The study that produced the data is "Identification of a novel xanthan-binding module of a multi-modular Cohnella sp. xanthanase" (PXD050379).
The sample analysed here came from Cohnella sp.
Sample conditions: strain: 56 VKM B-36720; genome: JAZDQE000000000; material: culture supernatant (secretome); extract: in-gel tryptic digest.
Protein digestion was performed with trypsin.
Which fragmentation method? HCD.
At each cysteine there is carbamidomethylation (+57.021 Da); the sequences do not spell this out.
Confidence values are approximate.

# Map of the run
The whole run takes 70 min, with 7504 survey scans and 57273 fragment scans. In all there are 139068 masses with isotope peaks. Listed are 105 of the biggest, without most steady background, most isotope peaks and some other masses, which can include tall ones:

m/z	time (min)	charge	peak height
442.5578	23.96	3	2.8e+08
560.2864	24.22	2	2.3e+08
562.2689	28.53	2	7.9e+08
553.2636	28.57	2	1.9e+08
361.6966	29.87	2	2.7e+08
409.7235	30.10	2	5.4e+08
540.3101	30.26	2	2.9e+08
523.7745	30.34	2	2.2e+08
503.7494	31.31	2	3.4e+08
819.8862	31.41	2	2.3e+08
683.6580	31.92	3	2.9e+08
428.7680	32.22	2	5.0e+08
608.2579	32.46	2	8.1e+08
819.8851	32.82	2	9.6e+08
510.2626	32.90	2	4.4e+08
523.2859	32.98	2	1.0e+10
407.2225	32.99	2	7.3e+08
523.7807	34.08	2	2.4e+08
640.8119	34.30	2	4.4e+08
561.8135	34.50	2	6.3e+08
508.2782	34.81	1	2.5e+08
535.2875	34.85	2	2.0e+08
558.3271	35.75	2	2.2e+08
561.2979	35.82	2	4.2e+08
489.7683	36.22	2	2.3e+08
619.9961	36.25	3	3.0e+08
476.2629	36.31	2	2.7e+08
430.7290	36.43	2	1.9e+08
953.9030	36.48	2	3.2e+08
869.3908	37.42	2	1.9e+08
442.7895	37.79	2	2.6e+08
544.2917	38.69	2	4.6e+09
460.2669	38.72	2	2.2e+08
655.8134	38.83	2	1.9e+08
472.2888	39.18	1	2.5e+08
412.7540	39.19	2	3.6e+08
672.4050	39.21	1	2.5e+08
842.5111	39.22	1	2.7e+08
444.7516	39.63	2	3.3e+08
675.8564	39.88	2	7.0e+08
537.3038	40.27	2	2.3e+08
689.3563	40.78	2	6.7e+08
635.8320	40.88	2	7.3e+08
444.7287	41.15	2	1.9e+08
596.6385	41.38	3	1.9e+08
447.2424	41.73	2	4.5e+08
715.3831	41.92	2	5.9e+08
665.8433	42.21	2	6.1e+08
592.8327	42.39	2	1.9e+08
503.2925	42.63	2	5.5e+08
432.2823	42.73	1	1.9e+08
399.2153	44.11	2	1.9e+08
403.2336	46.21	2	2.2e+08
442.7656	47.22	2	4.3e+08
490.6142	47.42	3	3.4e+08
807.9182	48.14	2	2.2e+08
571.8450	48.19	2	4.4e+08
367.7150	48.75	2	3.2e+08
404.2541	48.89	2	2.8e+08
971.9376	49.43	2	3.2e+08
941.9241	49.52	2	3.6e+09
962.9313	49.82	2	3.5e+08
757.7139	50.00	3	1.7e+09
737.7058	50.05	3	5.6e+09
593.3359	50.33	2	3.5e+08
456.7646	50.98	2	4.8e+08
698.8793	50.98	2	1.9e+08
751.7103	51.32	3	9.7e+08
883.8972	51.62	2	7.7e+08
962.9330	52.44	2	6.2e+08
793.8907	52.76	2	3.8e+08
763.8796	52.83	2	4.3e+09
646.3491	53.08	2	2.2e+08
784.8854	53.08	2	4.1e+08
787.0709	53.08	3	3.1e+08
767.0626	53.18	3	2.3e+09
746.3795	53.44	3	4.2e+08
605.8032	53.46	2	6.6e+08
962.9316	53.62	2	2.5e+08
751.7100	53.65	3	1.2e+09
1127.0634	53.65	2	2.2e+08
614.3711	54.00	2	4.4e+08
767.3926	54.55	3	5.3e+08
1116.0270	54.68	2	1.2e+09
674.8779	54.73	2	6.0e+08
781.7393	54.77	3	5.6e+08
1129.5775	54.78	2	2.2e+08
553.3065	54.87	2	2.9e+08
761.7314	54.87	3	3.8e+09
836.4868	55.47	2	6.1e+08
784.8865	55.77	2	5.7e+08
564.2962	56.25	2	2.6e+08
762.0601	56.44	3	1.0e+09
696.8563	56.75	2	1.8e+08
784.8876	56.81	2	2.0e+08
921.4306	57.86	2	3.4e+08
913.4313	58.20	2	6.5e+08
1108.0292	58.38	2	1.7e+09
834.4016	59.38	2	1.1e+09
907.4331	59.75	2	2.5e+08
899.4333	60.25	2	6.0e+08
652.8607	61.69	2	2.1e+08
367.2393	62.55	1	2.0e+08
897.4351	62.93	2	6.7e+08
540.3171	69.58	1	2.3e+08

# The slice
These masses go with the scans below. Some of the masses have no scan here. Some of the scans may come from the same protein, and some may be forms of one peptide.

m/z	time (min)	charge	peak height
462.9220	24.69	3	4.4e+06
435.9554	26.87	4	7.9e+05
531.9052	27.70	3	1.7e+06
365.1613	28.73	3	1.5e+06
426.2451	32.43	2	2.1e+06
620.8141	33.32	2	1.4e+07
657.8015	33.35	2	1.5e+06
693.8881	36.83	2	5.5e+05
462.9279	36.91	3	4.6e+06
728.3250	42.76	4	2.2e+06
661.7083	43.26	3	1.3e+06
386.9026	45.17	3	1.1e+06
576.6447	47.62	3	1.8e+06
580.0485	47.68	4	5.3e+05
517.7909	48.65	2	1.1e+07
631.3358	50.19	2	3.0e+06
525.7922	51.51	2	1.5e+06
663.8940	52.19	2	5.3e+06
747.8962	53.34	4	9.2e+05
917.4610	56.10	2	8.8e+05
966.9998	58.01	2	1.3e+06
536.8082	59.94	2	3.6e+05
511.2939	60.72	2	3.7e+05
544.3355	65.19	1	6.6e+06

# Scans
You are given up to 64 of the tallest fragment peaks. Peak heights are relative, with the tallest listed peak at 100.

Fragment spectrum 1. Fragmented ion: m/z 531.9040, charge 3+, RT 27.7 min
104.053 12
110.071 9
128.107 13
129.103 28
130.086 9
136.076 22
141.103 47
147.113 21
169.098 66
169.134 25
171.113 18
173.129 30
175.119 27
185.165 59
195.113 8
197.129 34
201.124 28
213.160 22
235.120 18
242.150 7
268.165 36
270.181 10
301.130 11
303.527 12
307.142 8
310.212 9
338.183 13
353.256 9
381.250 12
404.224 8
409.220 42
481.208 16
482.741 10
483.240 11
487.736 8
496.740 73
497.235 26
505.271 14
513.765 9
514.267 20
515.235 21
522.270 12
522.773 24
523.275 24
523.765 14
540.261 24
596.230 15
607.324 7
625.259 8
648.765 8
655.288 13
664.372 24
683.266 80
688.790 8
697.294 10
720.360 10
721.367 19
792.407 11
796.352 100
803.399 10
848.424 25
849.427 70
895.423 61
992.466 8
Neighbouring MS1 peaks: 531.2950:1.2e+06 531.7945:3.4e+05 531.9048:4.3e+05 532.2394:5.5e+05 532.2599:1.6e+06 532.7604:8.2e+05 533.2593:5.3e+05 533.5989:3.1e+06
Candidates, best first:
* VTPHSTSDNDMAYR | very strong, 99%
Source protein: 2-oxoisovalerate dehydrogenase subunit alpha (KB449_10440, A0ABT6TGF2, Cohnella hashimotonis)
Annotation: imm M 104.053; imm H 110.071; imm Y 136.076; a2+ 173.129; y1+ 175.119; b2+ 201.124; a3+ 270.181; y2+ 338.183; y3+ 409.220; b5+ 522.270; y4+ 540.261; y11++ 648.765; y5+ 655.288; y12++ 697.294

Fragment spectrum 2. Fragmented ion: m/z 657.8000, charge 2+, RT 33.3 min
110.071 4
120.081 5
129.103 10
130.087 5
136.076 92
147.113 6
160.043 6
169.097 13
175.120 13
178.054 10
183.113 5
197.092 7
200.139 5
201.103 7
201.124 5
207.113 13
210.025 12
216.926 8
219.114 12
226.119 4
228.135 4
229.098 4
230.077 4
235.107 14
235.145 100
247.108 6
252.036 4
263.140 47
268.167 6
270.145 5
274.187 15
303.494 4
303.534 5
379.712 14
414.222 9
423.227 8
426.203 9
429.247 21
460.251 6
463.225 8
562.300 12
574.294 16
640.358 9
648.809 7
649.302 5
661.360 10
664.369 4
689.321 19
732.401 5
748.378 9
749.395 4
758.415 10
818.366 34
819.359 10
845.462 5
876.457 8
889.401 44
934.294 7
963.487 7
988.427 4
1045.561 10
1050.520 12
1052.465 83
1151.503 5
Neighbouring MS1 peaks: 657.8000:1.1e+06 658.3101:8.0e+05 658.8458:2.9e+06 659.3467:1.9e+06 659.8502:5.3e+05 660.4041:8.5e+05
Candidates, best first:
* YVYAEDNGEVR | strong, 90%
Source protein: 2-oxoisovalerate dehydrogenase subunit alpha (KB449_10440, A0ABT6TGF2, Cohnella hashimotonis)
Annotation: imm Y 136.076; y1+ 175.120; int. YA-CO 207.113; int. DN 230.077; int. YA 235.107; a2+ 235.145; b2+ 263.140; y2+ 274.187; b3+ 426.203; y4+ 460.251; y5+ 574.294; y6+ 689.321; y7+ 818.366; y8+ 889.401; y9+ 1052.465

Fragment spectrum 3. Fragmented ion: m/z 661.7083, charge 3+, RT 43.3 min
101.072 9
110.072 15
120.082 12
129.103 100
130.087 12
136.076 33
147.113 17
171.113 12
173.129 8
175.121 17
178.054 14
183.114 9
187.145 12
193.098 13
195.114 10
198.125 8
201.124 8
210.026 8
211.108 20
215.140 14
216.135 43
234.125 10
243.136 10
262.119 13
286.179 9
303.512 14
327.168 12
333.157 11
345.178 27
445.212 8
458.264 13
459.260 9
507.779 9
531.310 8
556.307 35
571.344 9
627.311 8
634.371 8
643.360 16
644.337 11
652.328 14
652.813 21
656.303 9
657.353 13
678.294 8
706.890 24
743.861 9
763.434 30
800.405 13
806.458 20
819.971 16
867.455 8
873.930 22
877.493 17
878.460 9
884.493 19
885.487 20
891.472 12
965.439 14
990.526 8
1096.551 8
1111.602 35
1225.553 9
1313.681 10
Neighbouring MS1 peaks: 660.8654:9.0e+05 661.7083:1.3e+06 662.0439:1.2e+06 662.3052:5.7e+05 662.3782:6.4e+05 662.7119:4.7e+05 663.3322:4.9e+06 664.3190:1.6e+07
Candidates, best first:
* SKEIIVTTPHATAAFVAAR | very strong, 99%
Source protein: Iron-sulfur cluster carrier protein (KB449_00485, A0ABT6TA51, Cohnella hashimotonis)
Annotation: imm H 110.072; imm F 120.082; int. VA 171.113; int. VT-CO 173.129; y1+ 175.121; int. VT-H2O 183.114; b2-H2O+ 198.125; int. VT 201.124; int. EI-CO 215.140; b2+ 216.135; int. EI 243.136; b5++ 286.179; b3-H2O+ 327.168; b3+ 345.178; b4+ 458.264; y10++ 507.779; y11++ 556.307; b5+ 571.344; y6+ 634.371; y13++ 657.353; y14++ 706.890; y15++ 763.434; y8+ 806.458; y16++ 819.971; y9+ 877.493; y17++ 884.493; y11+ 1111.602

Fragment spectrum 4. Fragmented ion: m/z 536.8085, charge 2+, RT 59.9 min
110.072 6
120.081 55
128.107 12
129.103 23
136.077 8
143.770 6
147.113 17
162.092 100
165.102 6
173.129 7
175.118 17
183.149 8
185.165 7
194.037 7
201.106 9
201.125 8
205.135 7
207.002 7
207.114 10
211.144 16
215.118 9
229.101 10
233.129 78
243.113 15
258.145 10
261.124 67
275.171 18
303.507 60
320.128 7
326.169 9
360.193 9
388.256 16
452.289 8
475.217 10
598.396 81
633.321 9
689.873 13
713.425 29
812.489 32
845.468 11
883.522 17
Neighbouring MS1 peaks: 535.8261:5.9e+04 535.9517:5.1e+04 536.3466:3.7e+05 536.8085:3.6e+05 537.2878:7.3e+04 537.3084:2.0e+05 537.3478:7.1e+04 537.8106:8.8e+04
Candidates, best first:
* [Acetyl]-FAVDPLLQK | moderate, 70%
* [Acetyl]-FAVDPILQK | very weak, 15%
Leucine and isoleucine cannot be told apart here.
Source protein: Ubiquinol-cytochrome c reductase iron-sulfur subunit (KB449_11080, A0ABT6TFA3, Cohnella hashimotonis)
Annotation (best match): imm F 120.081; y1-H2O+ 129.103; y1+ 147.113; a1+ 162.092; int. PL-CO 183.149; int. PL 211.144; a2+ 233.129; b2-H2O+ 243.113; y2-NH3+ 258.145; b2+ 261.124; y2+ 275.171; b3+ 360.193; y3+ 388.256; int. PLLQ 452.289; b4+ 475.217; y5+ 598.396; y6+ 713.425; y7+ 812.489; y8+ 883.522

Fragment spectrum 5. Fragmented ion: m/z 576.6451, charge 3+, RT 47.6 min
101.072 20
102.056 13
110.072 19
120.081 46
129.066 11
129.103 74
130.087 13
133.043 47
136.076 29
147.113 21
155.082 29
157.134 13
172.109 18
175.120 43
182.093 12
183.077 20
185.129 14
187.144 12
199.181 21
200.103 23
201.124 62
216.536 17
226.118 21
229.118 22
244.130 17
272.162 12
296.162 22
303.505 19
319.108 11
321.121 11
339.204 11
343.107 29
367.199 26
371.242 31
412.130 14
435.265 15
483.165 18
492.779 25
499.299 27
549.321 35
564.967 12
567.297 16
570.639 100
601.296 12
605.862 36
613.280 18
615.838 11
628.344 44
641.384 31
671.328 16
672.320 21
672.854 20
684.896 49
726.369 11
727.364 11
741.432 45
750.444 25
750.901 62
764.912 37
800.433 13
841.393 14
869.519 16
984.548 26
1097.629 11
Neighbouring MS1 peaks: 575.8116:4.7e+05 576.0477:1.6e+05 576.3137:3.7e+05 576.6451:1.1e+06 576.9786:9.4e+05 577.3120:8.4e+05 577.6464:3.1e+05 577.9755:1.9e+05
Candidates, best first:
* QACSALIDKLEQPVR | very strong, 99%
Source protein: succinate dehydrogenase (sdhB, A0ABT6TBZ9, Cohnella hashimotonis)
Annotation: a1+ 101.072; imm E 102.056; imm C(cam) 133.043; int. AL-CO 157.134; a2+ 172.109; y1+ 175.120; b2-H2O+ 182.093; b2-NH3+ 183.077; int. AL 185.129; b2+ 200.103; int. ID-CO 201.124; int. QP 226.118; int. ID 229.118; int. DK 244.130; int. SAL 272.162; int. ACS 319.108; b3-NH3+ 343.107; y3+ 371.242; y7++ 435.265; y8++ 492.779; y4+ 499.299; y9++ 549.321; parent-H2O+++ 570.639; y10++ 605.862; b6-H2O+ 613.280; y5+ 628.344; y11++ 641.384; y12++ 684.896; b7-H2O+ 726.369; y6+ 741.432; y13++ 764.912; y14++ 800.433; b8-H2O+ 841.393; y7+ 869.519; y8+ 984.548; y9+ 1097.629

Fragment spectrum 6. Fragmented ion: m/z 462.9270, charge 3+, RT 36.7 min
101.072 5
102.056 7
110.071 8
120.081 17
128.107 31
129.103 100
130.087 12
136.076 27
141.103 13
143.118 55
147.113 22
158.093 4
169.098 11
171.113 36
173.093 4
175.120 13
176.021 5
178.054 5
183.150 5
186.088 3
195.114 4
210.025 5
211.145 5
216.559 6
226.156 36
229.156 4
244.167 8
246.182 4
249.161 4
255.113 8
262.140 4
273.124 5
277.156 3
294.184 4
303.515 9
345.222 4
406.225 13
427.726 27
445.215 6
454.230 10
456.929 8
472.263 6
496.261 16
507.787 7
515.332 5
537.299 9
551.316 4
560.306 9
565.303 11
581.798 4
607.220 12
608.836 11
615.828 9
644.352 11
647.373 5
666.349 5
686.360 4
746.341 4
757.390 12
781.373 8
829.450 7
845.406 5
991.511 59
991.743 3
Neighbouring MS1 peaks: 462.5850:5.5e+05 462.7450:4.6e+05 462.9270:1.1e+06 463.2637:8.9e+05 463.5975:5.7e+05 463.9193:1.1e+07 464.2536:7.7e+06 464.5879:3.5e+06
Candidates, best first:
* VAPKPLDEYQVK | very strong, 99%
Source protein: Ubiquinol-cytochrome c reductase iron-sulfur subunit (KB449_11080, A0ABT6TFA3, Cohnella hashimotonis)
Annotation: imm Q 101.072; imm E 102.056; y1-H2O+ 129.103; y1-NH3+ 130.087; imm Y 136.076; a2+ 143.118; y1+ 147.113; b2+ 171.113; y2-NH3+ 229.156; y2+ 246.182; y10+++ 406.225; parent-H2O+++ 456.929; y8++ 496.261; y4+ 537.299; y9++ 560.306; y10++ 608.836; y11++ 644.352; y5+ 666.349; int. PLDEYQ 746.341; y6+ 781.373; y8+ 991.511

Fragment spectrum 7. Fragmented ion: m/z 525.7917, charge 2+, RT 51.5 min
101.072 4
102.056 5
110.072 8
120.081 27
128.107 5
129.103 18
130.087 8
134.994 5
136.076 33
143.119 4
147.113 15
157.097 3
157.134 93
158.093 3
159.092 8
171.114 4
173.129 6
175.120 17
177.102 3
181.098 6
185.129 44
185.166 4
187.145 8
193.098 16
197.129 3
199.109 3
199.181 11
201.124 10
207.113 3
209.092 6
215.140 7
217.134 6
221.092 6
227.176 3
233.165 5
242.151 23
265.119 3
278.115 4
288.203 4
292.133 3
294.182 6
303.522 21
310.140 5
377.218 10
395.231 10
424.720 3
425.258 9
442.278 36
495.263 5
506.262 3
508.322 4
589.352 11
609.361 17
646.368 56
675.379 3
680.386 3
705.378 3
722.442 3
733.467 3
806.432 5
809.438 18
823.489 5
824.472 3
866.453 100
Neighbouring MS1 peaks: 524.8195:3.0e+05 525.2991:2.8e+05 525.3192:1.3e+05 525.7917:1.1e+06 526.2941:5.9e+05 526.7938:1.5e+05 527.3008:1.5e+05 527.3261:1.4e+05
Candidates, best first:
* ALGYGFPGIR | very strong, 99%
Source protein: 2-oxoisovalerate dehydrogenase subunit alpha (KB449_10440, A0ABT6TGF2, Cohnella hashimotonis)
Annotation: imm F 120.081; imm Y 136.076; int. LG-CO 143.119; a2+ 157.134; y1-NH3+ 158.093; int. LG 171.114; y1+ 175.120; b2+ 185.129; int. GY-CO 193.098; int. GY 221.092; b3+ 242.151; int. GYG 278.115; y2+ 288.203; y4+ 442.278; y5+ 589.352; y6+ 646.368; y7+ 809.438; y8+ 866.453

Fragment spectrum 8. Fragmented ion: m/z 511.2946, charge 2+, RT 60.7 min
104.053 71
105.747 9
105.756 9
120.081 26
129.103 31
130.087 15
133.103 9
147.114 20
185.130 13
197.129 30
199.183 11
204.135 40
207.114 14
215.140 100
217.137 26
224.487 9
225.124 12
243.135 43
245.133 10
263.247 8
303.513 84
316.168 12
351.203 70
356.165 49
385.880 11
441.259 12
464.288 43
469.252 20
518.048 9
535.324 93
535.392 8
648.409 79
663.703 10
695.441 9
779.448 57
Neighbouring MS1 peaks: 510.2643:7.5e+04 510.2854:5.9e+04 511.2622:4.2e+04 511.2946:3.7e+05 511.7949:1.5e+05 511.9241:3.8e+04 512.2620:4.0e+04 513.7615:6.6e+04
Candidates, best first:
* ELMLALFGK | very strong, 99%
Source protein: 2-oxoisovalerate dehydrogenase subunit alpha (KB449_10440, A0ABT6TGF2, Cohnella hashimotonis)
Annotation: imm M 104.053; imm F 120.081; y1-H2O+ 129.103; y1-NH3+ 130.087; y1+ 147.114; int. LA 185.130; y2+ 204.135; a2+ 215.140; int. LM-CO 217.137; b2-H2O+ 225.124; b2+ 243.135; int. LM 245.133; int. MLA 316.168; y3+ 351.203; b3-H2O+ 356.165; y4+ 464.288; b4-H2O+ 469.252; y5+ 535.324; y6+ 648.409; y7+ 779.448

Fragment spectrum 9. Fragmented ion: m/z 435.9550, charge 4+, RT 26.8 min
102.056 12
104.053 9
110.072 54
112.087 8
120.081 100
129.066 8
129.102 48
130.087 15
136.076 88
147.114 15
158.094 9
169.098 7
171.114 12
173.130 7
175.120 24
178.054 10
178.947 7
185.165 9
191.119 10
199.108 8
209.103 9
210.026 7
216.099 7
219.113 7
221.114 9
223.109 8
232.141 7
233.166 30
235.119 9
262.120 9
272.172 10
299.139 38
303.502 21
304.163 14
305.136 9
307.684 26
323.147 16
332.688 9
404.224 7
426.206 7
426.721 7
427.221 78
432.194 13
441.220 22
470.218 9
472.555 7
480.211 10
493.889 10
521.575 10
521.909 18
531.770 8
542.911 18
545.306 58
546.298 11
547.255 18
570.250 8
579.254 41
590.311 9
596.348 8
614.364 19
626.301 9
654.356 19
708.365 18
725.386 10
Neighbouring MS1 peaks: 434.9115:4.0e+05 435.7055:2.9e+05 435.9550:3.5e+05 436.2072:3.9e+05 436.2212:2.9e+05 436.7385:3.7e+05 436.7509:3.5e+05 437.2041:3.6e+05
Candidates, best first:
* LFNAHPTGEM[Oxidation]NAHER with an M+1 precursor | strong, 95%
Source protein: succinate dehydrogenase (sdhB, A0ABT6TBZ9, Cohnella hashimotonis)
Annotation: imm E 102.056; imm M 104.053; imm H 110.072; imm R-NH3 112.087; imm F 120.081; y1-NH3+ 158.094; y1+ 175.120; y3++ 221.114; a2+ 233.166; y2+ 304.163; y5-NH3++ 305.136; int. NAH 323.147; y11+++ 432.194; y3+ 441.220; int. FNAH 470.218; y8++ 480.211; y13+++ 493.889; y14+++ 542.911; y10-CH4SO++ 547.255; y10-H2O++ 570.250; y10++ 579.254; y5+ 626.301

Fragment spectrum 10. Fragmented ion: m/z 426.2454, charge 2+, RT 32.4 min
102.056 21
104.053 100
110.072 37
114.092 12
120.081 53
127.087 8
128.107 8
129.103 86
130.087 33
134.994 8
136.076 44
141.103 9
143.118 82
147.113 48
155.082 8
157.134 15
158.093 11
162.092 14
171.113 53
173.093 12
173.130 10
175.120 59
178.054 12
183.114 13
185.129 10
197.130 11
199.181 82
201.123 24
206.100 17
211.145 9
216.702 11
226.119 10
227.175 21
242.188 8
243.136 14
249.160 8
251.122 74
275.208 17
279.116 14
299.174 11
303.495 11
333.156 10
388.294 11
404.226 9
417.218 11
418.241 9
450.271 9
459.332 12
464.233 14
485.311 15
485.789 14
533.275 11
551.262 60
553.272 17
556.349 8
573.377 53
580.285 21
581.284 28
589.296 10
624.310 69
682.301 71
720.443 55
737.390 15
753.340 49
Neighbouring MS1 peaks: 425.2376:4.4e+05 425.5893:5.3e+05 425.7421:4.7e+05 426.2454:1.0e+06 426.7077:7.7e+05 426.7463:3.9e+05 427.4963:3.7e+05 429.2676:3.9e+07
Candidates, best first:
* MFNALKK | strong, 95%
Source protein: succinate dehydrogenase (sdhB, A0ABT6TBZ9, Cohnella hashimotonis)
Annotation: imm M 104.053; imm F 120.081; y1-H2O+ 129.103; y1-NH3+ 130.087; y1+ 147.113; a2+ 251.122; y2+ 275.208; b2+ 279.116; int. NAL 299.174; int. FNA 333.156; y3+ 388.294; y4+ 459.332; y5-NH3+ 556.349; y5+ 573.377; y6+ 720.443
Apparently also in the isolation window: VAMSMTGR (2+, m/z 426.71): b2+ 171.113; y1+ 175.120; y4+ 464.233; y5+ 551.262; y6+ 682.301; y7+ 753.340

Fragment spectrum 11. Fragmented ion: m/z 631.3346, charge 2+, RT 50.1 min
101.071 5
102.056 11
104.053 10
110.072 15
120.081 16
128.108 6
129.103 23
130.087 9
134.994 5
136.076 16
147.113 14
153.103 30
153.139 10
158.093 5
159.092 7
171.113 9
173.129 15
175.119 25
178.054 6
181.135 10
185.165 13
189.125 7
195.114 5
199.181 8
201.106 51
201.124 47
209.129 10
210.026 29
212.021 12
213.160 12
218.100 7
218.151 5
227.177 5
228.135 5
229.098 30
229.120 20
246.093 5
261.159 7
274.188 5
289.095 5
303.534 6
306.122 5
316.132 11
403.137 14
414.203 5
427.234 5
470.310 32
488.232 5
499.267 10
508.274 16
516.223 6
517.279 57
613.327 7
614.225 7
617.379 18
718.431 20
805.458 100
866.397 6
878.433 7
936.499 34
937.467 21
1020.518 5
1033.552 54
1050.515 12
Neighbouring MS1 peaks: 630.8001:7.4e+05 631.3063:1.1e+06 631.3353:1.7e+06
Candidates, best first:
* VEPMSTFPVVR | very strong, 99%
Source protein: succinate dehydrogenase (sdhB, A0ABT6TBZ9, Cohnella hashimotonis)
Annotation: imm E 102.056; imm M 104.053; imm F 120.081; y1-NH3+ 158.093; y1+ 175.119; a2+ 201.124; b2+ 229.120; y2+ 274.188; int. PMS 316.132; y4+ 470.310; y9-H2O++ 508.274; y9++ 517.279; y5+ 617.379; y6+ 718.431; y7+ 805.458; y8+ 936.499; y9+ 1033.552

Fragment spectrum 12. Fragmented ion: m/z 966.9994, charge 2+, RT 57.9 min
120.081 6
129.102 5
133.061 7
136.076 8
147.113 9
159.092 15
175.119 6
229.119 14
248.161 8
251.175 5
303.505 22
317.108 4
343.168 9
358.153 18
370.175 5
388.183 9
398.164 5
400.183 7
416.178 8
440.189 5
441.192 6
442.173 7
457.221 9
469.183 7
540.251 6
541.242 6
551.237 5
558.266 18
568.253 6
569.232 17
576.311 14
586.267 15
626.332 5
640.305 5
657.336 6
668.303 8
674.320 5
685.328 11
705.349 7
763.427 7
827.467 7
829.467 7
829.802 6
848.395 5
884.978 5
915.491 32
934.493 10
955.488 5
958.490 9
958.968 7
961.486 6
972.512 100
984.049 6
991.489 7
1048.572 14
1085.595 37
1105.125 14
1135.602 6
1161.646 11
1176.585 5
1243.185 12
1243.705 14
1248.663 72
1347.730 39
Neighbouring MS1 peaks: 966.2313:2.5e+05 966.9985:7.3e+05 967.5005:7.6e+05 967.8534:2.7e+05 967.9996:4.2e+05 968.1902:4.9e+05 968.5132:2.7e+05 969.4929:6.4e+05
Candidates, best first:
* VENGWVYLGPLESNTRV | very strong, 99%
Source protein: Ubiquinol-cytochrome c reductase iron-sulfur subunit (KB449_11080, A0ABT6TFA3, Cohnella hashimotonis)
Annotation: imm Y 136.076; imm W 159.092; b2+ 229.119; int. NGW 358.153; b4+ 400.183; int. NGWV 457.221; a5+ 558.266; b5-H2O+ 568.253; b5-NH3+ 569.232; y5+ 576.311; b5+ 586.267; a6+ 657.336; b6-NH3+ 668.303; b6+ 685.328; y6+ 705.349; b7+ 848.395; y8+ 915.491; y9-NH3+ 955.488; parent-NH3++ 958.490; b8+ 961.486; y9+ 972.512; y10+ 1085.595; y11+ 1248.663; y12+ 1347.730

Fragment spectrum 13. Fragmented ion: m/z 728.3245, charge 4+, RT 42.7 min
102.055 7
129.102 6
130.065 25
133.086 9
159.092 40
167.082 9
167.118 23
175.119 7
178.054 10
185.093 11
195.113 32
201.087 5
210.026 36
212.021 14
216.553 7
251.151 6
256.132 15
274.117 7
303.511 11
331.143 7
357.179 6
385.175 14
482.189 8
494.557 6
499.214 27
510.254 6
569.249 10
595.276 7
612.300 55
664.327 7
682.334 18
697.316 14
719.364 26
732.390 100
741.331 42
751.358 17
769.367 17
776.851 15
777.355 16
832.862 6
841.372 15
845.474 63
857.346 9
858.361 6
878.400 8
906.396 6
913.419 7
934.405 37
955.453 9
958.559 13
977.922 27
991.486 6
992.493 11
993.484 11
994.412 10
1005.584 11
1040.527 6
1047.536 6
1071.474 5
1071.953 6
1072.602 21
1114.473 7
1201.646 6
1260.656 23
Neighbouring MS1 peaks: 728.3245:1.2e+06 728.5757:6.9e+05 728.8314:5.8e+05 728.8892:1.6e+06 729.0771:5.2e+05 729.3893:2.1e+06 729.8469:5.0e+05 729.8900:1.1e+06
Candidates, best first:
* HLGCTISWSGEEAPDLYHCPCHGAR | strong, 90%
Source protein: Ubiquinol-cytochrome c reductase iron-sulfur subunit (KB449_11080, A0ABT6TFA3, Cohnella hashimotonis)
Annotation: imm E 102.055; imm W 159.092; y1+ 175.119; b2+ 251.151; b5+ 569.249; b6-H2O+ 664.327; b6+ 682.334; y6+ 697.316; b7-H2O+ 751.358; b7+ 769.367; y13++ 777.355; y14-H2O++ 832.862; y7+ 857.346; y15++ 906.396; b8+ 955.453; y8+ 994.412

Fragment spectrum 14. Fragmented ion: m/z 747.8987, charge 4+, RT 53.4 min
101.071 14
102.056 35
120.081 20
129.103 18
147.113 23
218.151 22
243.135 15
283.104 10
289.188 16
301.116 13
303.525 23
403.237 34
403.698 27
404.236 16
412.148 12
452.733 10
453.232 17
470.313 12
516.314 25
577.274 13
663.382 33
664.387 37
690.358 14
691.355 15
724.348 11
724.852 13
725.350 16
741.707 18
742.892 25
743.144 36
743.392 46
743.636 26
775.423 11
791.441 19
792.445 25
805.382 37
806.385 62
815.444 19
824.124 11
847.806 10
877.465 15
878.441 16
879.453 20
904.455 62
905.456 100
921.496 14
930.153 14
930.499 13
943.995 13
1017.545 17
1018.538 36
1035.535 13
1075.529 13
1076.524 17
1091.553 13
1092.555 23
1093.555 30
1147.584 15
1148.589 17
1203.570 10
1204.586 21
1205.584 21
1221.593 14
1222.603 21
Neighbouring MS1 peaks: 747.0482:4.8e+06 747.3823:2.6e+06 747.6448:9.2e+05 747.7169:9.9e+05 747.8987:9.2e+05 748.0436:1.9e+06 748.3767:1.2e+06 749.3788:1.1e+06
Candidates, best first: unknown

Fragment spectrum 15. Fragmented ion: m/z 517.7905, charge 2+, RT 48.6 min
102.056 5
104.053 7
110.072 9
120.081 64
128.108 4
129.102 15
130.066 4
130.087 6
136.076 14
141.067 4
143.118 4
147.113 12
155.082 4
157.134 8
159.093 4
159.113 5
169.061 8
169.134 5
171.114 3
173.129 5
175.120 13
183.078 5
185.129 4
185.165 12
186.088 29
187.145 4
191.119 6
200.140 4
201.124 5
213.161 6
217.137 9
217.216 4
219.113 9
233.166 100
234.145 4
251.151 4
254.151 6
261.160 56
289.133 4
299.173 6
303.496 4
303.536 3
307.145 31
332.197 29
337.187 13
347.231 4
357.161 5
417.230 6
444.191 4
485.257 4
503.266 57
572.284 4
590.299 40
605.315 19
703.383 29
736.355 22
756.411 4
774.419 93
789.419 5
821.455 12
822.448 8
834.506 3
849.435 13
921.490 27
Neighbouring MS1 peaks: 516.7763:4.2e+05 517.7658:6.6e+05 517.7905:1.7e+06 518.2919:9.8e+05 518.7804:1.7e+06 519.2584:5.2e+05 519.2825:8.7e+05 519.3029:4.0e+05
Candidates, best first:
* IFALSPVCK | very strong, 99%
Source protein: Ubiquinol-cytochrome c reductase iron-sulfur subunit (KB449_11080, A0ABT6TFA3, Cohnella hashimotonis)
Annotation: imm F 120.081; y1-H2O+ 129.102; y1-NH3+ 130.087; y1+ 147.113; int. AL-CO 157.134; int. LS-CO 173.129; int. AL 185.129; int. FA-CO 191.119; int. LS 201.124; int. FA 219.113; a2+ 233.166; b2+ 261.160; y2-H2O+ 289.133; y2+ 307.145; b3+ 332.197; int. PVC 357.161; int. SPVC 444.191; y4-H2O+ 485.257; y4+ 503.266; y5-H2O+ 572.284; y5+ 590.299; y6+ 703.383; y7-H2O+ 756.411; y7+ 774.419; y8+ 921.490
Apparently also in the isolation window: ANLMEELSK (2+, m/z 517.77): b2+ 186.088; y2+ 234.145; b3+ 299.173; y3+ 347.231; y5+ 605.315; y6+ 736.355; y7+ 849.435

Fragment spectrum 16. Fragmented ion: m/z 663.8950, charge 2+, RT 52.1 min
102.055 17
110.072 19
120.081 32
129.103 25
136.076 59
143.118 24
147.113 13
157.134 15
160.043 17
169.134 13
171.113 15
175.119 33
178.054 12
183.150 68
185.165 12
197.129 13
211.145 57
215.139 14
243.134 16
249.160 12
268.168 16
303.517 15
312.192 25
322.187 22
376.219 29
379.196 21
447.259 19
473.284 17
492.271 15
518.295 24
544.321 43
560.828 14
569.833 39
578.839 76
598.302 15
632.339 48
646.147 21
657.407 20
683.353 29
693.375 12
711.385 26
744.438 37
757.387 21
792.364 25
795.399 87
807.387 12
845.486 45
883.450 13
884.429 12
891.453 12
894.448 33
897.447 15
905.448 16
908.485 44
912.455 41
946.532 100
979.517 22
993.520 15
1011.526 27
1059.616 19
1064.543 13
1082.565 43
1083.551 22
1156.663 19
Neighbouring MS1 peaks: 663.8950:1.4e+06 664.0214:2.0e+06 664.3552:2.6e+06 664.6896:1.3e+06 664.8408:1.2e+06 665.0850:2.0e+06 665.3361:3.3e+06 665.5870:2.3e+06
Candidates, best first:
* GIPLTTSIAAINR | very strong, 99%
Source protein: succinate dehydrogenase (sdhB, A0ABT6TBZ9, Cohnella hashimotonis)
Annotation: a2+ 143.118; b2+ 171.113; y1+ 175.119; b3+ 268.168; int. PLT 312.192; y4+ 473.284; y5+ 544.321; y11-H2O++ 569.833; y11++ 578.839; y6+ 657.407; y7+ 744.438; y8+ 845.486; y9+ 946.532; y10+ 1059.616; y11+ 1156.663

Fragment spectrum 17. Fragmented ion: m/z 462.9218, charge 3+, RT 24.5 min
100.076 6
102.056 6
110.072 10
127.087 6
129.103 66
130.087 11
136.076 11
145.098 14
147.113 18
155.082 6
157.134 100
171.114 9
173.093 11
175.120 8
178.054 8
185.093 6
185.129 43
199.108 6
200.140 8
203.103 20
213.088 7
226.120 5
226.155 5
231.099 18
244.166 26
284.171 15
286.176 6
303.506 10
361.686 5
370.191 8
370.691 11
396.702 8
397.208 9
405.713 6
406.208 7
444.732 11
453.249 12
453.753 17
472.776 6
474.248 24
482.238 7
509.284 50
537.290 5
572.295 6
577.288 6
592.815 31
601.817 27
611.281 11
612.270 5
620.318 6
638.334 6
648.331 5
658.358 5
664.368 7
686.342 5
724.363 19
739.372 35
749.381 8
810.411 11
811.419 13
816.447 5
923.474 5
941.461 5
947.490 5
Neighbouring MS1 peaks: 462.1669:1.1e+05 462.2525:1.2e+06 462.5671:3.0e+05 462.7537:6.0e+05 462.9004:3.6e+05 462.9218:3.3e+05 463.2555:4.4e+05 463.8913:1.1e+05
Candidates, best first:
* AIEEKDVTKEPK | very strong, 99%
Source protein: Ubiquinol-cytochrome c reductase iron-sulfur subunit (KB449_11080, A0ABT6TFA3, Cohnella hashimotonis)
Annotation: imm E 102.056; y1-H2O+ 129.103; y1-NH3+ 130.087; y1+ 147.113; a2+ 157.134; b2+ 185.129; y2-H2O+ 226.155; y2+ 244.166; a3+ 286.176; y8++ 472.776; y9++ 537.290; b10++ 572.295; y10-H2O++ 592.815; y10++ 601.817; y11++ 658.358; b6+ 686.342; y7+ 816.447

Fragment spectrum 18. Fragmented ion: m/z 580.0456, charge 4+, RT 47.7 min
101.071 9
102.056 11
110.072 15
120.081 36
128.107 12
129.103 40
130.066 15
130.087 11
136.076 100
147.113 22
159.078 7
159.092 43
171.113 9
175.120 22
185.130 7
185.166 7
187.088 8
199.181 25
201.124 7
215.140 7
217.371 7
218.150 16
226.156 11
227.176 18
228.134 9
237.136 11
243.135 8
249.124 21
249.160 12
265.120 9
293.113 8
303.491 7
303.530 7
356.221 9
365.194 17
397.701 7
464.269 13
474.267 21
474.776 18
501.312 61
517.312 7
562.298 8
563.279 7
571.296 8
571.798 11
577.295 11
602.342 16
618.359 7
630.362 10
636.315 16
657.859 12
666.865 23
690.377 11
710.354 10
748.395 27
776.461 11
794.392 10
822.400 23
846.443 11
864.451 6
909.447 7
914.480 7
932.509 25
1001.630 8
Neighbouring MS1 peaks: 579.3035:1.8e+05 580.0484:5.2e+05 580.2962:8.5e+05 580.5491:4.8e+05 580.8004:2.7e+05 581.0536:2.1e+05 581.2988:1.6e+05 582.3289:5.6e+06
Candidates, best first:
* VHQVDGWYESDPKLQAFVAK | very strong, 99%
Source protein: Ubiquinol-cytochrome c reductase iron-sulfur subunit (KB449_11080, A0ABT6TFA3, Cohnella hashimotonis)
Annotation: imm Q 101.071; imm E 102.056; imm H 110.072; imm F 120.081; y1-H2O+ 129.103; y1-NH3+ 130.087; imm Y 136.076; y1+ 147.113; imm W 159.092; int. VA 171.113; y2-NH3+ 201.124; y2+ 218.150; int. PK 226.156; int. QV 228.134; b2+ 237.136; int. YE-CO 265.120; int. YE 293.113; b3+ 365.194; b4+ 464.269; y9++ 501.312; y11++ 602.342; b6+ 636.315; y12-H2O++ 657.859; y12++ 666.865; y13++ 748.395; y7+ 776.461; a7+ 794.392; b7+ 822.400; y9+ 1001.630

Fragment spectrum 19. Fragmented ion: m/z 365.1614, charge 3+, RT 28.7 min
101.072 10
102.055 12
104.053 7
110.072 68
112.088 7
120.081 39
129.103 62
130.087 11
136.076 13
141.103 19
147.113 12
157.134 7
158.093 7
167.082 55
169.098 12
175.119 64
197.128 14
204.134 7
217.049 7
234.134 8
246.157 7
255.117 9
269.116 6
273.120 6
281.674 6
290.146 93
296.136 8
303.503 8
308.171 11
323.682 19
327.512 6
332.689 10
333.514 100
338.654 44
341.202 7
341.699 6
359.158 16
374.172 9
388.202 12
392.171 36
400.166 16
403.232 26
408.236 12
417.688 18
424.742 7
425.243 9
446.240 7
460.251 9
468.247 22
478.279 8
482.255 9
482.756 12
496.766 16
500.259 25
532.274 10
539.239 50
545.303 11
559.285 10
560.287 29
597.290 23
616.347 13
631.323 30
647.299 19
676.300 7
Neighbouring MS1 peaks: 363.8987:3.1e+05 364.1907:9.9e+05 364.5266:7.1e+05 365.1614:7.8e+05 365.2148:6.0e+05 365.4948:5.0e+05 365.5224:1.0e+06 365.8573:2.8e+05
Candidates, best first:
* QMSAHFGCR | very strong, 99%
Source protein: 2-oxoisovalerate dehydrogenase subunit alpha (KB449_10440, A0ABT6TGF2, Cohnella hashimotonis)
Annotation: a1+ 101.072; imm M 104.053; imm H 110.072; imm R-NH3 112.088; imm F 120.081; y1-NH3+ 158.093; y1+ 175.119; b5-H2O++ 269.116; int. SAH 296.136; y5++ 338.654; parent-H2O+++ 359.158; y6++ 374.172; y3+ 392.171; b4-H2O+ 400.166; y7++ 417.688; y4+ 539.239; y5+ 676.300

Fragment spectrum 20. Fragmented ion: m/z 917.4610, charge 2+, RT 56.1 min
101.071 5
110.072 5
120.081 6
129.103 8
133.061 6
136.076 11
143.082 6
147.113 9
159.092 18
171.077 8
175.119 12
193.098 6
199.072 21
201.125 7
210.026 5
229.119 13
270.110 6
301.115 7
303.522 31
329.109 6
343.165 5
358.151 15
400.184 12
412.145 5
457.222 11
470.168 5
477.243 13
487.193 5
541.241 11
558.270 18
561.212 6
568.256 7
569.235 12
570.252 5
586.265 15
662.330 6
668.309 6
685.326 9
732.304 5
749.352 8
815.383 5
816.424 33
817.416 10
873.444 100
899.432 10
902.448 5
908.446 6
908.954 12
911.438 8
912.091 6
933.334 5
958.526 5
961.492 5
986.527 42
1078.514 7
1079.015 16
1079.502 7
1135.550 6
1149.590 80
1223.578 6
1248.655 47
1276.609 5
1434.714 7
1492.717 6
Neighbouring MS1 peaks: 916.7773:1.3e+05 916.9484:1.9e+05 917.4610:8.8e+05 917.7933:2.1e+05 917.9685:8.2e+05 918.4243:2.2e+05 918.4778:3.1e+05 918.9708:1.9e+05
Against scan 12, this peptide measures about 99.08 Da lighter. The peaks in common include that scan's b2+, b4+, b5+, b6+ and b8+. Shifted by that mass: scan 12's y5+ to 477.243 (y4+ here), y8+ to 816.424 (y7+ here), y9+ to 873.444 (y8+ here), y10+ to 986.527 (y9+ here), y11+ to 1149.590 (y10+ here).
Candidates, best first:
* VENGWVYLGPLESNTR | very strong, 99%
Source protein: Ubiquinol-cytochrome c reductase iron-sulfur subunit (KB449_11080, A0ABT6TFA3, Cohnella hashimotonis)
Annotation: imm Y 136.076; imm W 159.092; y1+ 175.119; a2+ 201.125; b2+ 229.119; int. ENG 301.115; b3+ 343.165; int. NGW 358.151; b4+ 400.184; int. NGWV 457.222; y4+ 477.243; int. ENGW 487.193; a5+ 558.270; b5-H2O+ 568.256; b5-NH3+ 569.235; b5+ 586.265; b6-NH3+ 668.309; b6+ 685.326; y7+ 816.424; y8+ 873.444; parent-H2O++ 908.446; parent-NH3++ 908.954; b8+ 961.492; y9+ 986.527; y10+ 1149.590; y11+ 1248.655

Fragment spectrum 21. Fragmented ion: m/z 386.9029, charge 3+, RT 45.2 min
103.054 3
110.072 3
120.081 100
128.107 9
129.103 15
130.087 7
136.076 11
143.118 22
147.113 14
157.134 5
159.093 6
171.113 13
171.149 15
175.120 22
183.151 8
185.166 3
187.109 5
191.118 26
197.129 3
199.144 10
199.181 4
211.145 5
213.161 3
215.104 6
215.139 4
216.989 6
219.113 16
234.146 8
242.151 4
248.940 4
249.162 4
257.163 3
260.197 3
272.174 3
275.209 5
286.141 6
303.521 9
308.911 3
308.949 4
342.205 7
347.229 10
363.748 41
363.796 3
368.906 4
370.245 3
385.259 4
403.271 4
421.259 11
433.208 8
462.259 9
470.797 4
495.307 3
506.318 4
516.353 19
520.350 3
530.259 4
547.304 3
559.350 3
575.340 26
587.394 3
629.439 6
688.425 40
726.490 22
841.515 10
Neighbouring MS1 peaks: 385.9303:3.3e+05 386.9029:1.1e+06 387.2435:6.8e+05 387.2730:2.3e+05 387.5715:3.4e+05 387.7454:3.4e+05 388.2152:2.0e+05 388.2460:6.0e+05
Candidates, best first:
* FAVDPLLQKK | strong, 90%
* FAVDPILQKK | very weak, 5%
Leucine and isoleucine cannot be told apart here.
Source protein: Ubiquinol-cytochrome c reductase iron-sulfur subunit (KB449_11080, A0ABT6TFA3, Cohnella hashimotonis)
Annotation (best match): imm F 120.081; y1-H2O+ 129.103; y1-NH3+ 130.087; int. AV-CO 143.118; y1+ 147.113; int. AV 171.113; int. PL-CO 183.151; int. VD-CO 187.109; a2+ 191.118; int. PL 211.145; int. VD 215.104; b2+ 219.113; int. LQ 242.151; int. QK 257.163; y2+ 275.209; int. AVD 286.141; y6++ 363.748; int. LQK 370.245; y3-H2O+ 385.259; y3+ 403.271; y7++ 421.259; b4+ 433.208; y8++ 470.797; y9++ 506.318; y4+ 516.353; b5+ 530.259; y5+ 629.439; y6+ 726.490; y7+ 841.515

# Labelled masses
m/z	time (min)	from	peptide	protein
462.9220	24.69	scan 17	AIEEKDVTKEPK	Ubiquinol-cytochrome c reductase iron-sulfur subunit (A0ABT6TFA3)
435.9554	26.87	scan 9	LFNAHPTGEM[Oxidation]NAHER with an M+1 precursor	sdhB
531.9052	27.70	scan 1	VTPHSTSDNDMAYR	2-oxoisovalerate dehydrogenase subunit alpha (A0ABT6TGF2)
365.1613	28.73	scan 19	QMSAHFGCR	2-oxoisovalerate dehydrogenase subunit alpha (A0ABT6TGF2)
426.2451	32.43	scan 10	MFNALKK	sdhB
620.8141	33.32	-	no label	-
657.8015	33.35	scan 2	YVYAEDNGEVR	2-oxoisovalerate dehydrogenase subunit alpha (A0ABT6TGF2)
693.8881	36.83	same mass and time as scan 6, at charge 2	VAPKPLDEYQVK	Ubiquinol-cytochrome c reductase iron-sulfur subunit (A0ABT6TFA3)
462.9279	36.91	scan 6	VAPKPLDEYQVK	Ubiquinol-cytochrome c reductase iron-sulfur subunit (A0ABT6TFA3)
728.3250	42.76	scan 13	HLGCTISWSGEEAPDLYHCPCHGAR	Ubiquinol-cytochrome c reductase iron-sulfur subunit (A0ABT6TFA3)
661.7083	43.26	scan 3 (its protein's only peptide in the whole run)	SKEIIVTTPHATAAFVAAR	Iron-sulfur cluster carrier protein (A0ABT6TA51) (rests on one peptide)
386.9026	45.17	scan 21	FAVDPLLQKK	Ubiquinol-cytochrome c reductase iron-sulfur subunit (A0ABT6TFA3)
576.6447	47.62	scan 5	QACSALIDKLEQPVR	sdhB
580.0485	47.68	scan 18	VHQVDGWYESDPKLQAFVAK	Ubiquinol-cytochrome c reductase iron-sulfur subunit (A0ABT6TFA3)
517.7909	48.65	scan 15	IFALSPVCK	Ubiquinol-cytochrome c reductase iron-sulfur subunit (A0ABT6TFA3)
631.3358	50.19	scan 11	VEPMSTFPVVR	sdhB
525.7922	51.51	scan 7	ALGYGFPGIR	2-oxoisovalerate dehydrogenase subunit alpha (A0ABT6TGF2)
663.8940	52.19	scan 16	GIPLTTSIAAINR	sdhB
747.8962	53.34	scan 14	no label	-
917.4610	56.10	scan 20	VENGWVYLGPLESNTR	Ubiquinol-cytochrome c reductase iron-sulfur subunit (A0ABT6TFA3)
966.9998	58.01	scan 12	VENGWVYLGPLESNTRV	Ubiquinol-cytochrome c reductase iron-sulfur subunit (A0ABT6TFA3)
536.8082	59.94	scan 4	[Acetyl]-FAVDPLLQK (I or L uncertain)	Ubiquinol-cytochrome c reductase iron-sulfur subunit (A0ABT6TFA3)
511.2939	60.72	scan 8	ELMLALFGK	2-oxoisovalerate dehydrogenase subunit alpha (A0ABT6TGF2)
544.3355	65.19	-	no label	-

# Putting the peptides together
- Scans 1, 2, 7, 8 and 19: 5 peptides of 2-oxoisovalerate dehydrogenase subunit alpha (KB449_10440, A0ABT6TGF2, Cohnella hashimotonis). These scans cover residues 95-103, 113-121, 210-219, 255-268 and 332-342 of its 342 residues.
- Scans 4, 6, 12, 13, 15, 17, 18, 20 and 21: 9 peptides of Ubiquinol-cytochrome c reductase iron-sulfur subunit (KB449_11080, A0ABT6TFA3, Cohnella hashimotonis). These scans cover residues 47-56, 64-75, 81-100, 106-139 and 149-177 of its 177 residues.
- Scans 5, 9, 10, 11 and 16: 5 peptides of succinate dehydrogenase (sdhB, A0ABT6TBZ9, Cohnella hashimotonis). These scans cover residues 88-113, 122-128, 191-205 and 232-244 of its 257 residues.